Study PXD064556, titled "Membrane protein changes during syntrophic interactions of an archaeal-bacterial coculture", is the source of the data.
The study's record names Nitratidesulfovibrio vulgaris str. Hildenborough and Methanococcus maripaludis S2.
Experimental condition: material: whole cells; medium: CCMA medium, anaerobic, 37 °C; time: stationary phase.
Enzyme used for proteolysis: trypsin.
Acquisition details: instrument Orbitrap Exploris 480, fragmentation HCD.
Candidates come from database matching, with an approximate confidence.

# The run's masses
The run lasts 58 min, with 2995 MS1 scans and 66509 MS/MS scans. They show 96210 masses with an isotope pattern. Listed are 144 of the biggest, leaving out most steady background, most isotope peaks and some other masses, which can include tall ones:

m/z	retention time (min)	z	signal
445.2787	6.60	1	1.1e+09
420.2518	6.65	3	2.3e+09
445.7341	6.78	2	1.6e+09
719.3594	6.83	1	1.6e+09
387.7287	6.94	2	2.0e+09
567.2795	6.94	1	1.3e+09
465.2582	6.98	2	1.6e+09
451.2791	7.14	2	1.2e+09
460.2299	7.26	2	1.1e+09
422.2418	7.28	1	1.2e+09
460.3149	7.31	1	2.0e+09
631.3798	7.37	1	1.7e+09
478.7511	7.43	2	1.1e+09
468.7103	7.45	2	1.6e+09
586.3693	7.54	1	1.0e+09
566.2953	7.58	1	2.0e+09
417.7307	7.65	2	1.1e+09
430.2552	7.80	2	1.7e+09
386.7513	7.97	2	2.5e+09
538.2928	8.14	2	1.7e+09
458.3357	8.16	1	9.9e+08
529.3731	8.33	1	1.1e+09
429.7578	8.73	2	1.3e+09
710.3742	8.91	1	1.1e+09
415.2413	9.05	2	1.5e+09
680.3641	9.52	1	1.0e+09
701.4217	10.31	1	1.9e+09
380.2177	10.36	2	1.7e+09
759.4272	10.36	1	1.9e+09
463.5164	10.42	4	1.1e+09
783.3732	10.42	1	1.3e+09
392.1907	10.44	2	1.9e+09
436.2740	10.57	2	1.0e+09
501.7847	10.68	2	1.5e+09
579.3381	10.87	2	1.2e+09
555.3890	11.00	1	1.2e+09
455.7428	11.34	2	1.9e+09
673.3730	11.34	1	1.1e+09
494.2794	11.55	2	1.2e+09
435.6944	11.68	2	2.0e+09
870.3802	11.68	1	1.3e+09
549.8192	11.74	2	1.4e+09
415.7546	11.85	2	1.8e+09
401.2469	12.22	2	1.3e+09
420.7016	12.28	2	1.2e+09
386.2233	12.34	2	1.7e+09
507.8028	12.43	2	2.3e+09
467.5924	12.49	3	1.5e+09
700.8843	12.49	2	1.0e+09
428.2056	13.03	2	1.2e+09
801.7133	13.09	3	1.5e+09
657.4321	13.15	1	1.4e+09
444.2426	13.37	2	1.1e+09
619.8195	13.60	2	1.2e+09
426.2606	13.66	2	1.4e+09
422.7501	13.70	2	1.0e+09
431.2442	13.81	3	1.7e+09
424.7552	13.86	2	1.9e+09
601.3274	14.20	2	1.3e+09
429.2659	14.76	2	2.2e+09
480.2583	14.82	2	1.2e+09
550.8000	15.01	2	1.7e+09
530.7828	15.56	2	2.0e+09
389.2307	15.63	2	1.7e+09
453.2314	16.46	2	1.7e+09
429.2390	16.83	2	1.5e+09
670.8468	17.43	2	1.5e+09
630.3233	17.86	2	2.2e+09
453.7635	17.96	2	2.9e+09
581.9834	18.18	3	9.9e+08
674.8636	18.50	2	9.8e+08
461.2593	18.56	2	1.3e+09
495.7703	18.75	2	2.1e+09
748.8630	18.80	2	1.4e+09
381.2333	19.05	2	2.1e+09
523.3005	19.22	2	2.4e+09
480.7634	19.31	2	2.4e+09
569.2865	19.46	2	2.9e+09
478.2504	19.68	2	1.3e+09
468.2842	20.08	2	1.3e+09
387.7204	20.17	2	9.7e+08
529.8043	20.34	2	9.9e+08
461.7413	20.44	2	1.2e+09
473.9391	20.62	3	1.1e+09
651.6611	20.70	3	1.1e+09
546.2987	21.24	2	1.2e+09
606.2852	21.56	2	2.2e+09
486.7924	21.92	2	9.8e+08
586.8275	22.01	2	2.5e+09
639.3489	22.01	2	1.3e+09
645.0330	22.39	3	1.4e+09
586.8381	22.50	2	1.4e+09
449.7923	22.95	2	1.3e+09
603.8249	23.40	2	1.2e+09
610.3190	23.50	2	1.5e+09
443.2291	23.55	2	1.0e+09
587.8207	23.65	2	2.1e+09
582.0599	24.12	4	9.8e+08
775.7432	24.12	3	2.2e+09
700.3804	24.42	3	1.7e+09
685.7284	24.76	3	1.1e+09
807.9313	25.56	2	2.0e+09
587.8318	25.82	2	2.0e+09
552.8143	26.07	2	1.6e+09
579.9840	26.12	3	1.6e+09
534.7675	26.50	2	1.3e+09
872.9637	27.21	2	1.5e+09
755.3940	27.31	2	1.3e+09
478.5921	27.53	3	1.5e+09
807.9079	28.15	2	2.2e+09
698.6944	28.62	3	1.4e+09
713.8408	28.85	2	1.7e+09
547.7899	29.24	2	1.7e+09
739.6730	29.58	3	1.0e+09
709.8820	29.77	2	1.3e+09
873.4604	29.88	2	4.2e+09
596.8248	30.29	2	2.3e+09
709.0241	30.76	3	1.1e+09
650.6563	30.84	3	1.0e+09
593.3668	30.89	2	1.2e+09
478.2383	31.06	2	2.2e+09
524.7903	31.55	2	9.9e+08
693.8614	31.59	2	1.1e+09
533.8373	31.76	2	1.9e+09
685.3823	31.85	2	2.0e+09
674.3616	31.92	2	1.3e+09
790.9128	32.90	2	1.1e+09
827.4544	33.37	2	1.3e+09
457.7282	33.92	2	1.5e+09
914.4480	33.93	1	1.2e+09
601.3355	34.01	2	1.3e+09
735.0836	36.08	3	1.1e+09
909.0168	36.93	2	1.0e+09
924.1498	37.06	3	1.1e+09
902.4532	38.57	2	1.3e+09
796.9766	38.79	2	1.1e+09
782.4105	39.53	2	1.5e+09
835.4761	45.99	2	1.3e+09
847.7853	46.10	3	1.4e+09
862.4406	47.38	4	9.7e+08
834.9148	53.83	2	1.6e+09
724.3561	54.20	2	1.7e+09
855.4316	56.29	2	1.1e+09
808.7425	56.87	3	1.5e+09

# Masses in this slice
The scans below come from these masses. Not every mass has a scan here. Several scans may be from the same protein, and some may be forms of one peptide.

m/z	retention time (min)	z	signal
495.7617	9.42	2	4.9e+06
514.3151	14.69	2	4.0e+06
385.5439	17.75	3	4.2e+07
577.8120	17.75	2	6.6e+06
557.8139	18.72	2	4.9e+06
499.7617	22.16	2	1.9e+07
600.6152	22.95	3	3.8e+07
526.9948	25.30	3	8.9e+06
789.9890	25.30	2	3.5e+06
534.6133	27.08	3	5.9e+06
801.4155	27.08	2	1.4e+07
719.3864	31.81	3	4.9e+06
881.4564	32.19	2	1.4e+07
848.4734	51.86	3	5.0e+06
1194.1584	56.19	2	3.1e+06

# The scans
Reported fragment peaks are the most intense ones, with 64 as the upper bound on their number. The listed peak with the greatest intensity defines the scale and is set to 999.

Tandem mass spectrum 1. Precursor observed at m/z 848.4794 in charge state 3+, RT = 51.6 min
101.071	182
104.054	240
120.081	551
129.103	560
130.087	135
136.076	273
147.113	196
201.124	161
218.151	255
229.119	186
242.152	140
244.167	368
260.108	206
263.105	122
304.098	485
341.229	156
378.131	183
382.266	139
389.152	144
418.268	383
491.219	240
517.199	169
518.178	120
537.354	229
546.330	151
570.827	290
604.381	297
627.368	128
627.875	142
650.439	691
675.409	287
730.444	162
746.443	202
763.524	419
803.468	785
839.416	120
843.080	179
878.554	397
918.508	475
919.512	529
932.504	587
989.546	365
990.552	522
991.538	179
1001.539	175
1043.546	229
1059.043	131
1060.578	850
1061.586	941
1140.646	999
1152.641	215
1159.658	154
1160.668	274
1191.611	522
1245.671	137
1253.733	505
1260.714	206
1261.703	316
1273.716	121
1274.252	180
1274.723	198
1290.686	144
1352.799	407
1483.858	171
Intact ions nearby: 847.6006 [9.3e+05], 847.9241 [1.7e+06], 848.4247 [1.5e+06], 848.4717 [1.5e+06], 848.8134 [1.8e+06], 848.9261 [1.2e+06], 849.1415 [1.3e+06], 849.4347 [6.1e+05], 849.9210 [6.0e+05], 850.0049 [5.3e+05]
Peaks accounted for: 147.113 (y1+) | 218.151 (y2+) | 418.268 (y4+) | 675.409 (y7+) | 746.443 (y8+) | 803.468 (y9+) | 932.504 (y10+) | 1060.578 (y11+) | 1191.611 (y12+) | 1290.686 (y13+) | 341.229 (b3+) | 537.354 (b5+) | 650.439 (b6+) | 763.524 (b7+) | 382.266 (b7++) | 878.554 (b8+) | 1140.646 (b10+) | 570.827 (b10++) | 1253.733 (b11+) | 627.368 (b11++) | 1352.799 (b12+) | 1483.858 (b13+) | 129.103 (y1-H2O+) | 130.087 (y1-NH3+) | 201.124 (y2-NH3+) | 1043.546 (y11-NH3+) | 229.119 (int(ID)) | 260.108 (int(MQ)) | 263.105 (int(DF)) | 378.131 (int(DFD)) | 389.152 (int(MQE)) | 491.219 (int(IDFD)) | 101.071 (Imm-Q) | 104.054 (Imm-M) | 120.081 (Imm-F) | 627.875 (b11++ iso1) | 1061.586 (y11+ iso1)
Potential peptides: {"RIAPVIIDFDLVMQEGAASVSLAK": "high"}
Apparently also in the isolation window: DMGMTVAAGMAIQVTAK [z=2] - 304.098 (b3+) | 546.330 (y5+) | 918.508 (y9+) | 989.546 (y10+) | 1159.658 (y12+)

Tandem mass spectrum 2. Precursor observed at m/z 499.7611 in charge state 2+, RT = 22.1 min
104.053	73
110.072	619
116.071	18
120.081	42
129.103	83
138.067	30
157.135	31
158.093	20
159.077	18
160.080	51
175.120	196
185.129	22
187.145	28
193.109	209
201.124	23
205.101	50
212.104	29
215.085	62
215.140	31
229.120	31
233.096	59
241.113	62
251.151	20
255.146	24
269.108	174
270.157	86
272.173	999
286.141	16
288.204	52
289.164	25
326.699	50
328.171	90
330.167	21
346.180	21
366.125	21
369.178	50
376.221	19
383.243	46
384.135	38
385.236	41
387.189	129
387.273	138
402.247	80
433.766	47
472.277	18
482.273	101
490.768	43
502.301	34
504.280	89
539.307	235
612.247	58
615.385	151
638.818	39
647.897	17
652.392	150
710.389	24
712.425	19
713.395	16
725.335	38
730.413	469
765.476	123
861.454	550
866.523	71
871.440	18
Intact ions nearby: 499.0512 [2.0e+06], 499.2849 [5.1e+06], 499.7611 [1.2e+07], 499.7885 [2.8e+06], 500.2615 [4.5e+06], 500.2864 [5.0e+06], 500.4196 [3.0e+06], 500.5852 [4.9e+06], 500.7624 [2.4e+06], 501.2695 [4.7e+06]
Peaks accounted for: 175.120 (y1+) | 387.273 (y3+) | 502.301 (y4+) | 615.385 (y5+) | 730.413 (y6+) | 861.454 (y7+) | 269.108 (b2+) | 384.135 (b3+) | 612.247 (b5+) | 725.335 (b6+) | 158.093 (y1-NH3+) | 366.125 (b3-H2O+) | 241.113 (a2+) | 201.124 (int(DL-CO)) | 229.120 (int(DL)) | 104.053 (Imm-M) | 110.072 (Imm-H)
Potential peptides: {"HMDLDLVR": "very high"}
Apparently also in the isolation window: MTLLHLNR [z=2] - 233.096 (b2+) | 289.164 (y2+) | 346.180 (b3+) | 402.247 (y3+) | 539.307 (y4+) | 652.392 (y5+) | 765.476 (y6+) | 866.523 (y7+)

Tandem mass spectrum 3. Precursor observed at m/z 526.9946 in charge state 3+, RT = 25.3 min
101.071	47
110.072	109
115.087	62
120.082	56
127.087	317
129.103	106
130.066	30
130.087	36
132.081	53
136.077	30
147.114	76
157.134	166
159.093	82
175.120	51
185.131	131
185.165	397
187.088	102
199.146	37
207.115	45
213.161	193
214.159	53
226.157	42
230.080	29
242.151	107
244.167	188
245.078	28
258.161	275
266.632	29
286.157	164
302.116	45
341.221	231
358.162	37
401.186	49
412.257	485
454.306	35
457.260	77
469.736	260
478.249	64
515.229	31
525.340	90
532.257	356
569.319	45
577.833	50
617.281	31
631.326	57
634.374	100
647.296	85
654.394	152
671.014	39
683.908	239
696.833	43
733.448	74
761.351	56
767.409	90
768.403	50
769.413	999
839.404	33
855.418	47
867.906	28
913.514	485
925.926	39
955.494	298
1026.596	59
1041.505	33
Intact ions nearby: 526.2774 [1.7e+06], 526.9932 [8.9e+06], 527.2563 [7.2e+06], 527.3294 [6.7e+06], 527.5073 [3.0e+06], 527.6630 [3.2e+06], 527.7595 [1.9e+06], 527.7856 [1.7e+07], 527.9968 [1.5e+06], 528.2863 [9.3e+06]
Peaks accounted for: 147.114 (y1+) | 913.514 (y8+) | 457.260 (y8++) | 1026.596 (y9+) | 577.833 (y10++) | 634.374 (y11++) | 683.908 (y12++) | 733.448 (y13++) | 213.161 (b2+) | 129.103 (y1-H2O+) | 130.087 (y1-NH3+) | 569.319 (y10-NH3++) | 185.165 (a2+) | 341.221 (int(VIQ)) | 454.306 (int(VIQI)) | 101.071 (Imm-Q)
Potential peptides: {"IVVIQIPKDQNAIK": "very high"}
Apparently also in the isolation window: VWDEIPAPK [z=2] - 244.167 (y2+) | 286.157 (b2+) | 401.186 (b3+) | 412.257 (y4+) | 525.340 (y5+) | 769.413 (y7+) | 955.494 (y8+)

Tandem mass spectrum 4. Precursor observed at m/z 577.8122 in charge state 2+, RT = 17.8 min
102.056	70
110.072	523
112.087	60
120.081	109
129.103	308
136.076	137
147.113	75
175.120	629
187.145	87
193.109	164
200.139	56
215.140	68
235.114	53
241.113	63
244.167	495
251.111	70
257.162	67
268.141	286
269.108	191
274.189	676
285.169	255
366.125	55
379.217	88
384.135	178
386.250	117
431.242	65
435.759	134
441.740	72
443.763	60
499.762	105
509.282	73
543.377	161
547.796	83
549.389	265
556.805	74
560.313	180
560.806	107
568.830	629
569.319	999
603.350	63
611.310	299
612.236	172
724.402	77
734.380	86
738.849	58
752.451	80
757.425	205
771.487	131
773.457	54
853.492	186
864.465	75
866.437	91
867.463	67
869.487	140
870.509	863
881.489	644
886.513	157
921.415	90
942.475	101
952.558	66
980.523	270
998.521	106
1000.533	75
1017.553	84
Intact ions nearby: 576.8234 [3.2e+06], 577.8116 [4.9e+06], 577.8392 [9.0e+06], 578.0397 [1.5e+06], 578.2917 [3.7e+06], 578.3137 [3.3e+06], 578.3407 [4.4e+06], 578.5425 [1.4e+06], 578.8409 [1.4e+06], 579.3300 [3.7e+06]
Relative to scan 2, this peptide measures about 156.10 Da heavier. Shared peaks include that scan's b2+, b3+ and y1+. Moved by the same mass: that scan's y3+ to 543.377 (y4+ here), y5+ to 771.487 (y6+ here), y6+ to 886.513 (y7+ here), y7+ to 1017.553 (y8+ here).
Peaks accounted for: 175.120 (y1+) | 543.377 (y4+) | 771.487 (y6+) | 386.250 (y6++) | 886.513 (y7+) | 443.763 (y7++) | 1017.553 (y8+) | 509.282 (y8++) | 269.108 (b2+) | 384.135 (b3+) | 869.487 (y7-NH3+) | 1000.533 (y8-NH3+) | 366.125 (b3-H2O+) | 241.113 (a2+) | 110.072 (Imm-H) | 112.087 (Imm-R-NH3)
Potential peptides: {"HMDLDLVRR": "very high"}
Apparently also in the isolation window: QRPGLSLEVR [z=2] - 274.189 (y2+) | 285.169 (b2+) | 603.350 (y5+) | 773.457 (y7+) | 870.509 (y8+) | 881.489 (b8+)

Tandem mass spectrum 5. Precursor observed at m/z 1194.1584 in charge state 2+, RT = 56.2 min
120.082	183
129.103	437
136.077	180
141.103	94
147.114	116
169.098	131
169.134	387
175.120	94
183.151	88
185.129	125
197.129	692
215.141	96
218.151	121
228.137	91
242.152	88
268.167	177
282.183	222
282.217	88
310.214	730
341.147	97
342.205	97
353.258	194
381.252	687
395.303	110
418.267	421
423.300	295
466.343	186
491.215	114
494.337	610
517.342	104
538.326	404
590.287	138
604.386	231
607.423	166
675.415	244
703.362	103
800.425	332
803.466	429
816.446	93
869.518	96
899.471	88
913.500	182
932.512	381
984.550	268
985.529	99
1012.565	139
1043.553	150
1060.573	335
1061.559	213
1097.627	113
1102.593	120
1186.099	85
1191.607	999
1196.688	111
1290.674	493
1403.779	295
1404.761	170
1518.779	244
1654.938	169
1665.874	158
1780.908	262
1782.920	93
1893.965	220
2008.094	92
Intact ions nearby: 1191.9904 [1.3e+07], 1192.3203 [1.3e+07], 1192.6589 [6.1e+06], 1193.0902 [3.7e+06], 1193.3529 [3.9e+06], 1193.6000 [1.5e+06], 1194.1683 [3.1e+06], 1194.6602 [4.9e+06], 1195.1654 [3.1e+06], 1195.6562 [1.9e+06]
Relative to scan 1, this peptide measures about 156.11 Da lighter. Recurring here: scan 1's y2+, y4+, y7+, y9+, y10+, y11+, y12+ and y13+. Shifted by that mass: scan 1's b6+ to 494.337 (b5+ here), b7+ to 607.423 (b6+ here), b10+ to 984.550 (b9+ here), b11+ to 1097.627 (b10+ here), b12+ to 1196.688 (b11+ here).
Peaks accounted for: 147.114 (y1+) | 218.151 (y2+) | 418.267 (y4+) | 517.342 (y5+) | 675.415 (y7+) | 803.466 (y9+) | 932.512 (y10+) | 1060.573 (y11+) | 1191.607 (y12+) | 1290.674 (y13+) | 1403.779 (y14+) | 1518.779 (y15+) | 1665.874 (y16+) | 1780.908 (y17+) | 1893.965 (y18+) | 185.129 (b2+) | 282.183 (b3+) | 381.252 (b4+) | 494.337 (b5+) | 607.423 (b6+) | 869.518 (b8+) | 984.550 (b9+) | 1097.627 (b10+) | 1196.688 (b11+) | 129.103 (y1-H2O+) | 1043.553 (y11-NH3+) | 353.258 (a4+) | 466.343 (a5+) | 141.103 (int(AP-CO)) | 169.098 (int(AP)) | 169.134 (int(PV-CO)) | 197.129 (int(PV)) | 268.167 (int(APV)) | 310.214 (int(PVI)) | 342.205 (int(IID)) | 423.300 (int(PVII)) | 491.215 (int(IDFD)) | 538.326 (int(PVIID)) | 120.082 (Imm-F)
Potential peptides: {"IAPVIIDFDLVMQEGAASVSLAK": "very high"}

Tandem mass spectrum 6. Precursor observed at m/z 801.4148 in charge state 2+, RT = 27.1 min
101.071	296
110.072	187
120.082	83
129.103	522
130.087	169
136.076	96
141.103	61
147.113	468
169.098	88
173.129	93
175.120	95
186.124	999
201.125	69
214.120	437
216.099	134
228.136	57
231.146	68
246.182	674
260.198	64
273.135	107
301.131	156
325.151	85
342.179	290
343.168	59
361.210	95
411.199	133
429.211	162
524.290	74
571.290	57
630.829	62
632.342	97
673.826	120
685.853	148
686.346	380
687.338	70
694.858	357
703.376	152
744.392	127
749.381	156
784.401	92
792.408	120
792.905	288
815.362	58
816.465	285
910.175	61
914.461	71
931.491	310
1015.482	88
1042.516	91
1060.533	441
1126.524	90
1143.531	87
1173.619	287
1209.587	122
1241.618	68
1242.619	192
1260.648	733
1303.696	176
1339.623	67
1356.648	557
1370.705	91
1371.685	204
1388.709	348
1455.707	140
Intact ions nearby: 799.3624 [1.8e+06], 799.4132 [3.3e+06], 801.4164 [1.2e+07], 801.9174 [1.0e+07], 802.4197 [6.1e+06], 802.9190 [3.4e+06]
Peaks accounted for: 147.113 (y1+) | 246.182 (y2+) | 361.210 (y3+) | 632.342 (y5+) | 703.376 (y6+) | 816.465 (y7+) | 931.491 (y8+) | 1060.533 (y9+) | 1173.619 (y10+) | 1260.648 (y11+) | 630.829 (y11++) | 1388.709 (y12+) | 694.858 (y12++) | 744.392 (y13++) | 214.120 (b2+) | 342.179 (b3+) | 429.211 (b4+) | 1241.618 (b11+) | 1356.648 (b12+) | 1455.707 (b13+) | 129.103 (y1-H2O+) | 130.087 (y1-NH3+) | 686.346 (y6-NH3+) | 914.461 (y8-NH3+) | 1042.516 (y9-H2O+) | 1370.705 (y12-H2O+) | 1371.685 (y12-NH3+) | 685.853 (y12-H2O++) | 325.151 (b3-NH3+) | 411.199 (b4-H2O+) | 524.290 (b5-H2O+) | 1339.623 (b12-NH3+) | 186.124 (a2+) | 792.408 (precursor-H2O++) | 792.905 (precursor-NH3++) | 173.129 (int(SL-CO)) | 201.125 (int(SL)) | 216.099 (int(QS)) | 228.136 (int(VQ)) | 101.071 (Imm-Q)
Potential peptides: {"NVQSLEDLARDDVK": "very high"}

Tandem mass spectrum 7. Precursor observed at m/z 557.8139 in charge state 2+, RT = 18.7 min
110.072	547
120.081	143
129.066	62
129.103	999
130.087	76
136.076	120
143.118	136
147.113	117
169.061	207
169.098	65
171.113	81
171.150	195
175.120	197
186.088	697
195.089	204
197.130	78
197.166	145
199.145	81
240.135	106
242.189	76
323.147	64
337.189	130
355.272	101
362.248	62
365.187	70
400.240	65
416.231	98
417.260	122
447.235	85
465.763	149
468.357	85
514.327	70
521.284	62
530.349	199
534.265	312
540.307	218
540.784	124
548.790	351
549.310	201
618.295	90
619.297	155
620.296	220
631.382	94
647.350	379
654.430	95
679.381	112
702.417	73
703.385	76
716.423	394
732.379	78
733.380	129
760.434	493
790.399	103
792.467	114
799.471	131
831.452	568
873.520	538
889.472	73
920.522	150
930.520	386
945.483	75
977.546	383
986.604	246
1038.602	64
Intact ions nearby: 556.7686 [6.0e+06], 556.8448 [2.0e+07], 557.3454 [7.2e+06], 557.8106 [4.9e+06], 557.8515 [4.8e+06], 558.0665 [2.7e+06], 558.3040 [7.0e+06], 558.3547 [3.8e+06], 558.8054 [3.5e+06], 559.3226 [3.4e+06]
Peaks accounted for: 175.120 (y1+) | 679.381 (y5+) | 792.467 (y6+) | 920.522 (y7+) | 977.546 (y8+) | 195.089 (b2+) | 323.147 (b3+) | 110.072 (Imm-H) | 136.076 (Imm-Y)
Potential peptides: {"HGQIVEYLR": "high"}
Apparently also in the isolation window: VVASKFDTVDKPAAPAAATQLK [z=4] - 147.113 (y1+) | 199.145 (b2+) | 631.382 (y6+) | 702.417 (y7+) | 799.471 (y8+) | 1038.602 (y11+)

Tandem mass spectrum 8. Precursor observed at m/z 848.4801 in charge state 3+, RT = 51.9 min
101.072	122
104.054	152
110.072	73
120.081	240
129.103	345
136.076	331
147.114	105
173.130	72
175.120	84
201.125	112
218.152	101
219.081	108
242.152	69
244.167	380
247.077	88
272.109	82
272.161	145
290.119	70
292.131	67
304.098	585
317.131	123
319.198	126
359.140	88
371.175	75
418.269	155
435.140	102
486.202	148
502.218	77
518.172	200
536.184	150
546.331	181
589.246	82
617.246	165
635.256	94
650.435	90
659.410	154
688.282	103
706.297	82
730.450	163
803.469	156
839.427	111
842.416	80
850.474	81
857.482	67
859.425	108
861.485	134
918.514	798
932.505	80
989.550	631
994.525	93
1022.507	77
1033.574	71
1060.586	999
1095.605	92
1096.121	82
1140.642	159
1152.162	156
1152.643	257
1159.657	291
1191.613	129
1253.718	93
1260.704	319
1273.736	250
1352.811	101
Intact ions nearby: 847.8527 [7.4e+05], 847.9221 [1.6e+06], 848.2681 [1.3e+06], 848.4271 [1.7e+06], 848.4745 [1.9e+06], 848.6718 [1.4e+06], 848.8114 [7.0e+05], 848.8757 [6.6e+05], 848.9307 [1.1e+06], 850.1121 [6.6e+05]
The same precursor as scan 1 and at about the same time. Shared peaks include that scan's b12+, y1+, y2+, y4+, y9+, y10+, y11+ and y12+.
Peaks accounted for: 147.114 (y1+) | 218.152 (y2+) | 418.269 (y4+) | 803.469 (y9+) | 932.505 (y10+) | 1060.586 (y11+) | 1191.613 (y12+) | 650.435 (b6+) | 1140.642 (b10+) | 1253.718 (b11+) | 1352.811 (b12+) | 129.103 (y1-H2O+) | 201.125 (y2-NH3+) | 101.072 (Imm-Q) | 104.054 (Imm-M) | 120.081 (Imm-F)
Potential peptides: {"RIAPVIIDFDLVMQEGAASVSLAK": "high"}
Apparently also in the isolation window: DMGMTVAAGMAIQVTAK [z=2] - 247.077 (b2+) | 304.098 (b3+) | 319.198 (y3+) | 435.140 (b4+) | 536.184 (b5+) | 546.331 (y5+) | 635.256 (b6+) | 659.410 (y6+) | 706.297 (b7+) | 730.450 (y7+) | 918.514 (y9+) | 989.550 (y10+) | 1159.657 (y12+) | 1260.704 (y13+)

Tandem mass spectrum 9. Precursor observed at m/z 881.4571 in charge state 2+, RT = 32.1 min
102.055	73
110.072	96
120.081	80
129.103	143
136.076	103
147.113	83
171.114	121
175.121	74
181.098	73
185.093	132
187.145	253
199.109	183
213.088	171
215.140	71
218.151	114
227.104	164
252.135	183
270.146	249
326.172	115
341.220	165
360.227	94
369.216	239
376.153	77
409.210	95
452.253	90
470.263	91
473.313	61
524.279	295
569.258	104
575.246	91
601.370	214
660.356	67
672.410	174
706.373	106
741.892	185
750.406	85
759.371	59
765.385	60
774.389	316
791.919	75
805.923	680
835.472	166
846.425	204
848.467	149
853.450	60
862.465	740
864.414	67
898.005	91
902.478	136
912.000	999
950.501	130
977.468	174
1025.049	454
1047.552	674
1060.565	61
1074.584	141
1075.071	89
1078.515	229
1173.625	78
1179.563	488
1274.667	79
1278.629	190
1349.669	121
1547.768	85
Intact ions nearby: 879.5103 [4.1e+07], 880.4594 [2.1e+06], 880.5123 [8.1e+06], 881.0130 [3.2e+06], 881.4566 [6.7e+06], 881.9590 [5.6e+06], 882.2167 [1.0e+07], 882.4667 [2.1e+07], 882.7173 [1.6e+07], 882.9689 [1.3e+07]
Peaks accounted for: 147.113 (y1+) | 218.151 (y2+) | 660.356 (y6+) | 846.425 (y8+) | 977.468 (y9+) | 1078.515 (y10+) | 1179.563 (y11+) | 1278.629 (y12+) | 1349.669 (y13+) | 1547.768 (y15+) | 774.389 (y15++) | 215.140 (b2+) | 129.103 (y1-H2O+) | 765.385 (y15-H2O++) | 187.145 (a2+) | 252.135 (int(PTA-H2O)) | 270.146 (int(PTA)) | 369.216 (int(PTAV)) | 470.263 (int(PTAVT)) | 102.055 (Imm-E)
Potential peptides: {"TIPTAVTTMADDVEVAK": "very high"}

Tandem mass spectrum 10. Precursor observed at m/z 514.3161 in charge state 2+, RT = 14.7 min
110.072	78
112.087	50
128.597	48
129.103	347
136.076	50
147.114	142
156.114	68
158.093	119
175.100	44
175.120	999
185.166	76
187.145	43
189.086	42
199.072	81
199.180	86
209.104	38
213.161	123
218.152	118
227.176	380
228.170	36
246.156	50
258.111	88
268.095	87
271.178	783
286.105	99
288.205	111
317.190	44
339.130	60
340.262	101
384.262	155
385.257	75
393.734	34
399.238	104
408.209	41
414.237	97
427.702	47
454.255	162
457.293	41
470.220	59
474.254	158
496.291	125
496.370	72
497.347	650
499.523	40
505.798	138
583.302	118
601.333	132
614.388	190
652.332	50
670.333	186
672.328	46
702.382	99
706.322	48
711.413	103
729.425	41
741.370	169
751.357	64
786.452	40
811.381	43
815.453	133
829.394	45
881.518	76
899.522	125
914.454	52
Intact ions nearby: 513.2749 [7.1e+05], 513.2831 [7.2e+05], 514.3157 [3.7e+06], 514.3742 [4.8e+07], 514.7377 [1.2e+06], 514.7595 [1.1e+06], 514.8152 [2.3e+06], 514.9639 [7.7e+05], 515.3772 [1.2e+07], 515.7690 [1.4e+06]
Peaks accounted for: 147.114 (y1+) | 218.152 (y2+) | 614.388 (y6+) | 729.425 (y7+) | 899.522 (y9+) | 414.237 (b4+) | 711.413 (b7+) | 881.518 (b9+) | 129.103 (y1-H2O+) | 505.798 (precursor-NH3++)
Potential peptides: {"KGLDPSIVAK": "high"}

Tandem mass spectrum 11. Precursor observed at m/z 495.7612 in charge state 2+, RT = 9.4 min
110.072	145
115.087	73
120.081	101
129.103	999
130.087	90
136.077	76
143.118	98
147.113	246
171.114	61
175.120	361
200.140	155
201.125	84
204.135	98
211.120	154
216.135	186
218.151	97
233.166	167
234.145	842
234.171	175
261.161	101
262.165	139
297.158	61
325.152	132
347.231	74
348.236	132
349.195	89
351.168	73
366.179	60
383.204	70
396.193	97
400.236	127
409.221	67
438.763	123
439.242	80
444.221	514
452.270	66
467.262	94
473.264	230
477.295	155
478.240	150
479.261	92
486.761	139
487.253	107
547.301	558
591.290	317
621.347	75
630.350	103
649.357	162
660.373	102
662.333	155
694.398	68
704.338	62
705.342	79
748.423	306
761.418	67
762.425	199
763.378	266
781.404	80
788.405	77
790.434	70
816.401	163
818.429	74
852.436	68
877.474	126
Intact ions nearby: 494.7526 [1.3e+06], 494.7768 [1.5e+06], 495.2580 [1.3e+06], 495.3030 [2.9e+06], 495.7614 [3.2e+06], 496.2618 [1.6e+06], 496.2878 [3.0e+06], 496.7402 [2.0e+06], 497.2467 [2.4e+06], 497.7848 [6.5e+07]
Peaks accounted for: 175.120 (y1+) | 400.236 (y3+) | 547.301 (y4+) | 662.333 (y5+) | 763.378 (y6+) | 444.221 (b4+) | 591.290 (b5+) | 816.401 (b7+) | 383.204 (y3-NH3+) | 211.120 (b2-NH3+) | 788.405 (a7+) | 486.761 (precursor-H2O++) | 487.253 (precursor-NH3++) | 120.081 (Imm-F)
Potential peptides: {"ARTDFPQR": "very high"}

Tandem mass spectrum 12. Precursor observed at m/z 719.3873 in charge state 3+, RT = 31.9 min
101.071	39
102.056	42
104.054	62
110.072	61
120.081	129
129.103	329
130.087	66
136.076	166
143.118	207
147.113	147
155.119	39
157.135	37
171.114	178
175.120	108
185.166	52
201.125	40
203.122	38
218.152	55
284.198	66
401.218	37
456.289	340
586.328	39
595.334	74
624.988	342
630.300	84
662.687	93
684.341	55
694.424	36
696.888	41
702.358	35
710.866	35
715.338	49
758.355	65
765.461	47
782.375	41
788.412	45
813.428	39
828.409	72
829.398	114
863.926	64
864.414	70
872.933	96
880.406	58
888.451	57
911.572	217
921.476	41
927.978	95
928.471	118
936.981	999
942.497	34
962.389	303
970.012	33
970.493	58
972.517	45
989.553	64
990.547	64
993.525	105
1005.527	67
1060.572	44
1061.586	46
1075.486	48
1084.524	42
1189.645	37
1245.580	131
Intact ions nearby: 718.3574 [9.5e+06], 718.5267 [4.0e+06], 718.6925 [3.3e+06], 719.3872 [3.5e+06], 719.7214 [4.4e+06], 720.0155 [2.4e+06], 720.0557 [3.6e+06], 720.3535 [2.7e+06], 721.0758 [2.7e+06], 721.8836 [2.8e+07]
Peaks accounted for: 147.113 (y1+) | 218.152 (y2+) | 911.572 (y8+) | 456.289 (y8++) | 595.334 (y10++) | 788.412 (y13++) | 888.451 (y15++) | 936.981 (y16++) | 624.988 (y16+++) | 993.525 (y17++) | 662.687 (y17+++) | 171.114 (b2+) | 284.198 (b3+) | 1245.580 (b11+) | 970.012 (b17++) | 1005.527 (b18++) | 129.103 (y1-H2O+) | 130.087 (y1-NH3+) | 201.125 (y2-NH3+) | 586.328 (y10-H2O++) | 927.978 (y16-H2O++) | 928.471 (y16-NH3++) | 143.118 (a2+) | 694.424 (int(PVRDLL)) | 102.056 (Imm-E) | 136.076 (Imm-Y)
Potential peptides: {"GIIPAEDRDYDPVRDLLAK": "high"}

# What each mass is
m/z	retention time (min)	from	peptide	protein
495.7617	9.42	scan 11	ARTDFPQR	Radical SAM domain protein (Q726V3)
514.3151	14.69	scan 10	KGLDPSIVAK	Phosphonate ABC transporter, periplasmic phosphonate-binding protein (Q72FG5)
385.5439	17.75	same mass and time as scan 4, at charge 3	HMDLDLVRR	Radical SAM domain protein (Q726V3)
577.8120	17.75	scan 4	HMDLDLVRR	Radical SAM domain protein (Q726V3)
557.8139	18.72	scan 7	HGQIVEYLR	Phosphonate ABC transporter, periplasmic phosphonate-binding protein (Q72FG5)
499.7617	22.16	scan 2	HMDLDLVR	Radical SAM domain protein (Q726V3)
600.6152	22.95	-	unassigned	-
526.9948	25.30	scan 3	IVVIQIPKDQNAIK	Molybdate transport system substrate-binding protein (A0A7J9PQQ6)
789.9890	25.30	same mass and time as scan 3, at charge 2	IVVIQIPKDQNAIK	Molybdate transport system substrate-binding protein (A0A7J9PQQ6)
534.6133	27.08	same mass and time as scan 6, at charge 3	NVQSLEDLARDDVK	Molybdate transport system substrate-binding protein (A0A7J9PQQ6)
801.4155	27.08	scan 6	NVQSLEDLARDDVK	Molybdate transport system substrate-binding protein (A0A7J9PQQ6)
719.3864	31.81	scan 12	GIIPAEDRDYDPVRDLLAK	Phosphonate ABC transporter, periplasmic phosphonate-binding protein (Q72FG5)
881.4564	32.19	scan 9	TIPTAVTTMADDVEVAK	Molybdate transport system substrate-binding protein (A0A7J9PQQ6)
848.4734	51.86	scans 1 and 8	RIAPVIIDFDLVMQEGAASVSLAK	Radical SAM domain protein (Q726V3)
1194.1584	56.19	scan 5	IAPVIIDFDLVMQEGAASVSLAK	Radical SAM domain protein (Q726V3)

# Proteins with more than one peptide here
- Scans 1, 2, 4, 5, 8 and 11: 5 peptides of Radical SAM domain protein (DVU_3003, Q726V3, Nitratidesulfovibrio vulgaris). These scans cover residues 42-65, 82-89 and 118-126 of its 370 residues.
- Scans 3, 6 and 9: 3 peptides of Molybdate transport system substrate-binding protein (HNP95_000076, A0A7J9PQQ6, Methanococcus maripaludis). These scans cover residues 130-143 and 213-243 of its 267 residues.
- Scans 7, 10 and 12: 3 peptides of Phosphonate ABC transporter, periplasmic phosphonate-binding protein (DVU_0249, Q72FG5, Nitratidesulfovibrio vulgaris). These scans cover residues 74-82, 259-268 and 294-312 of its 323 residues.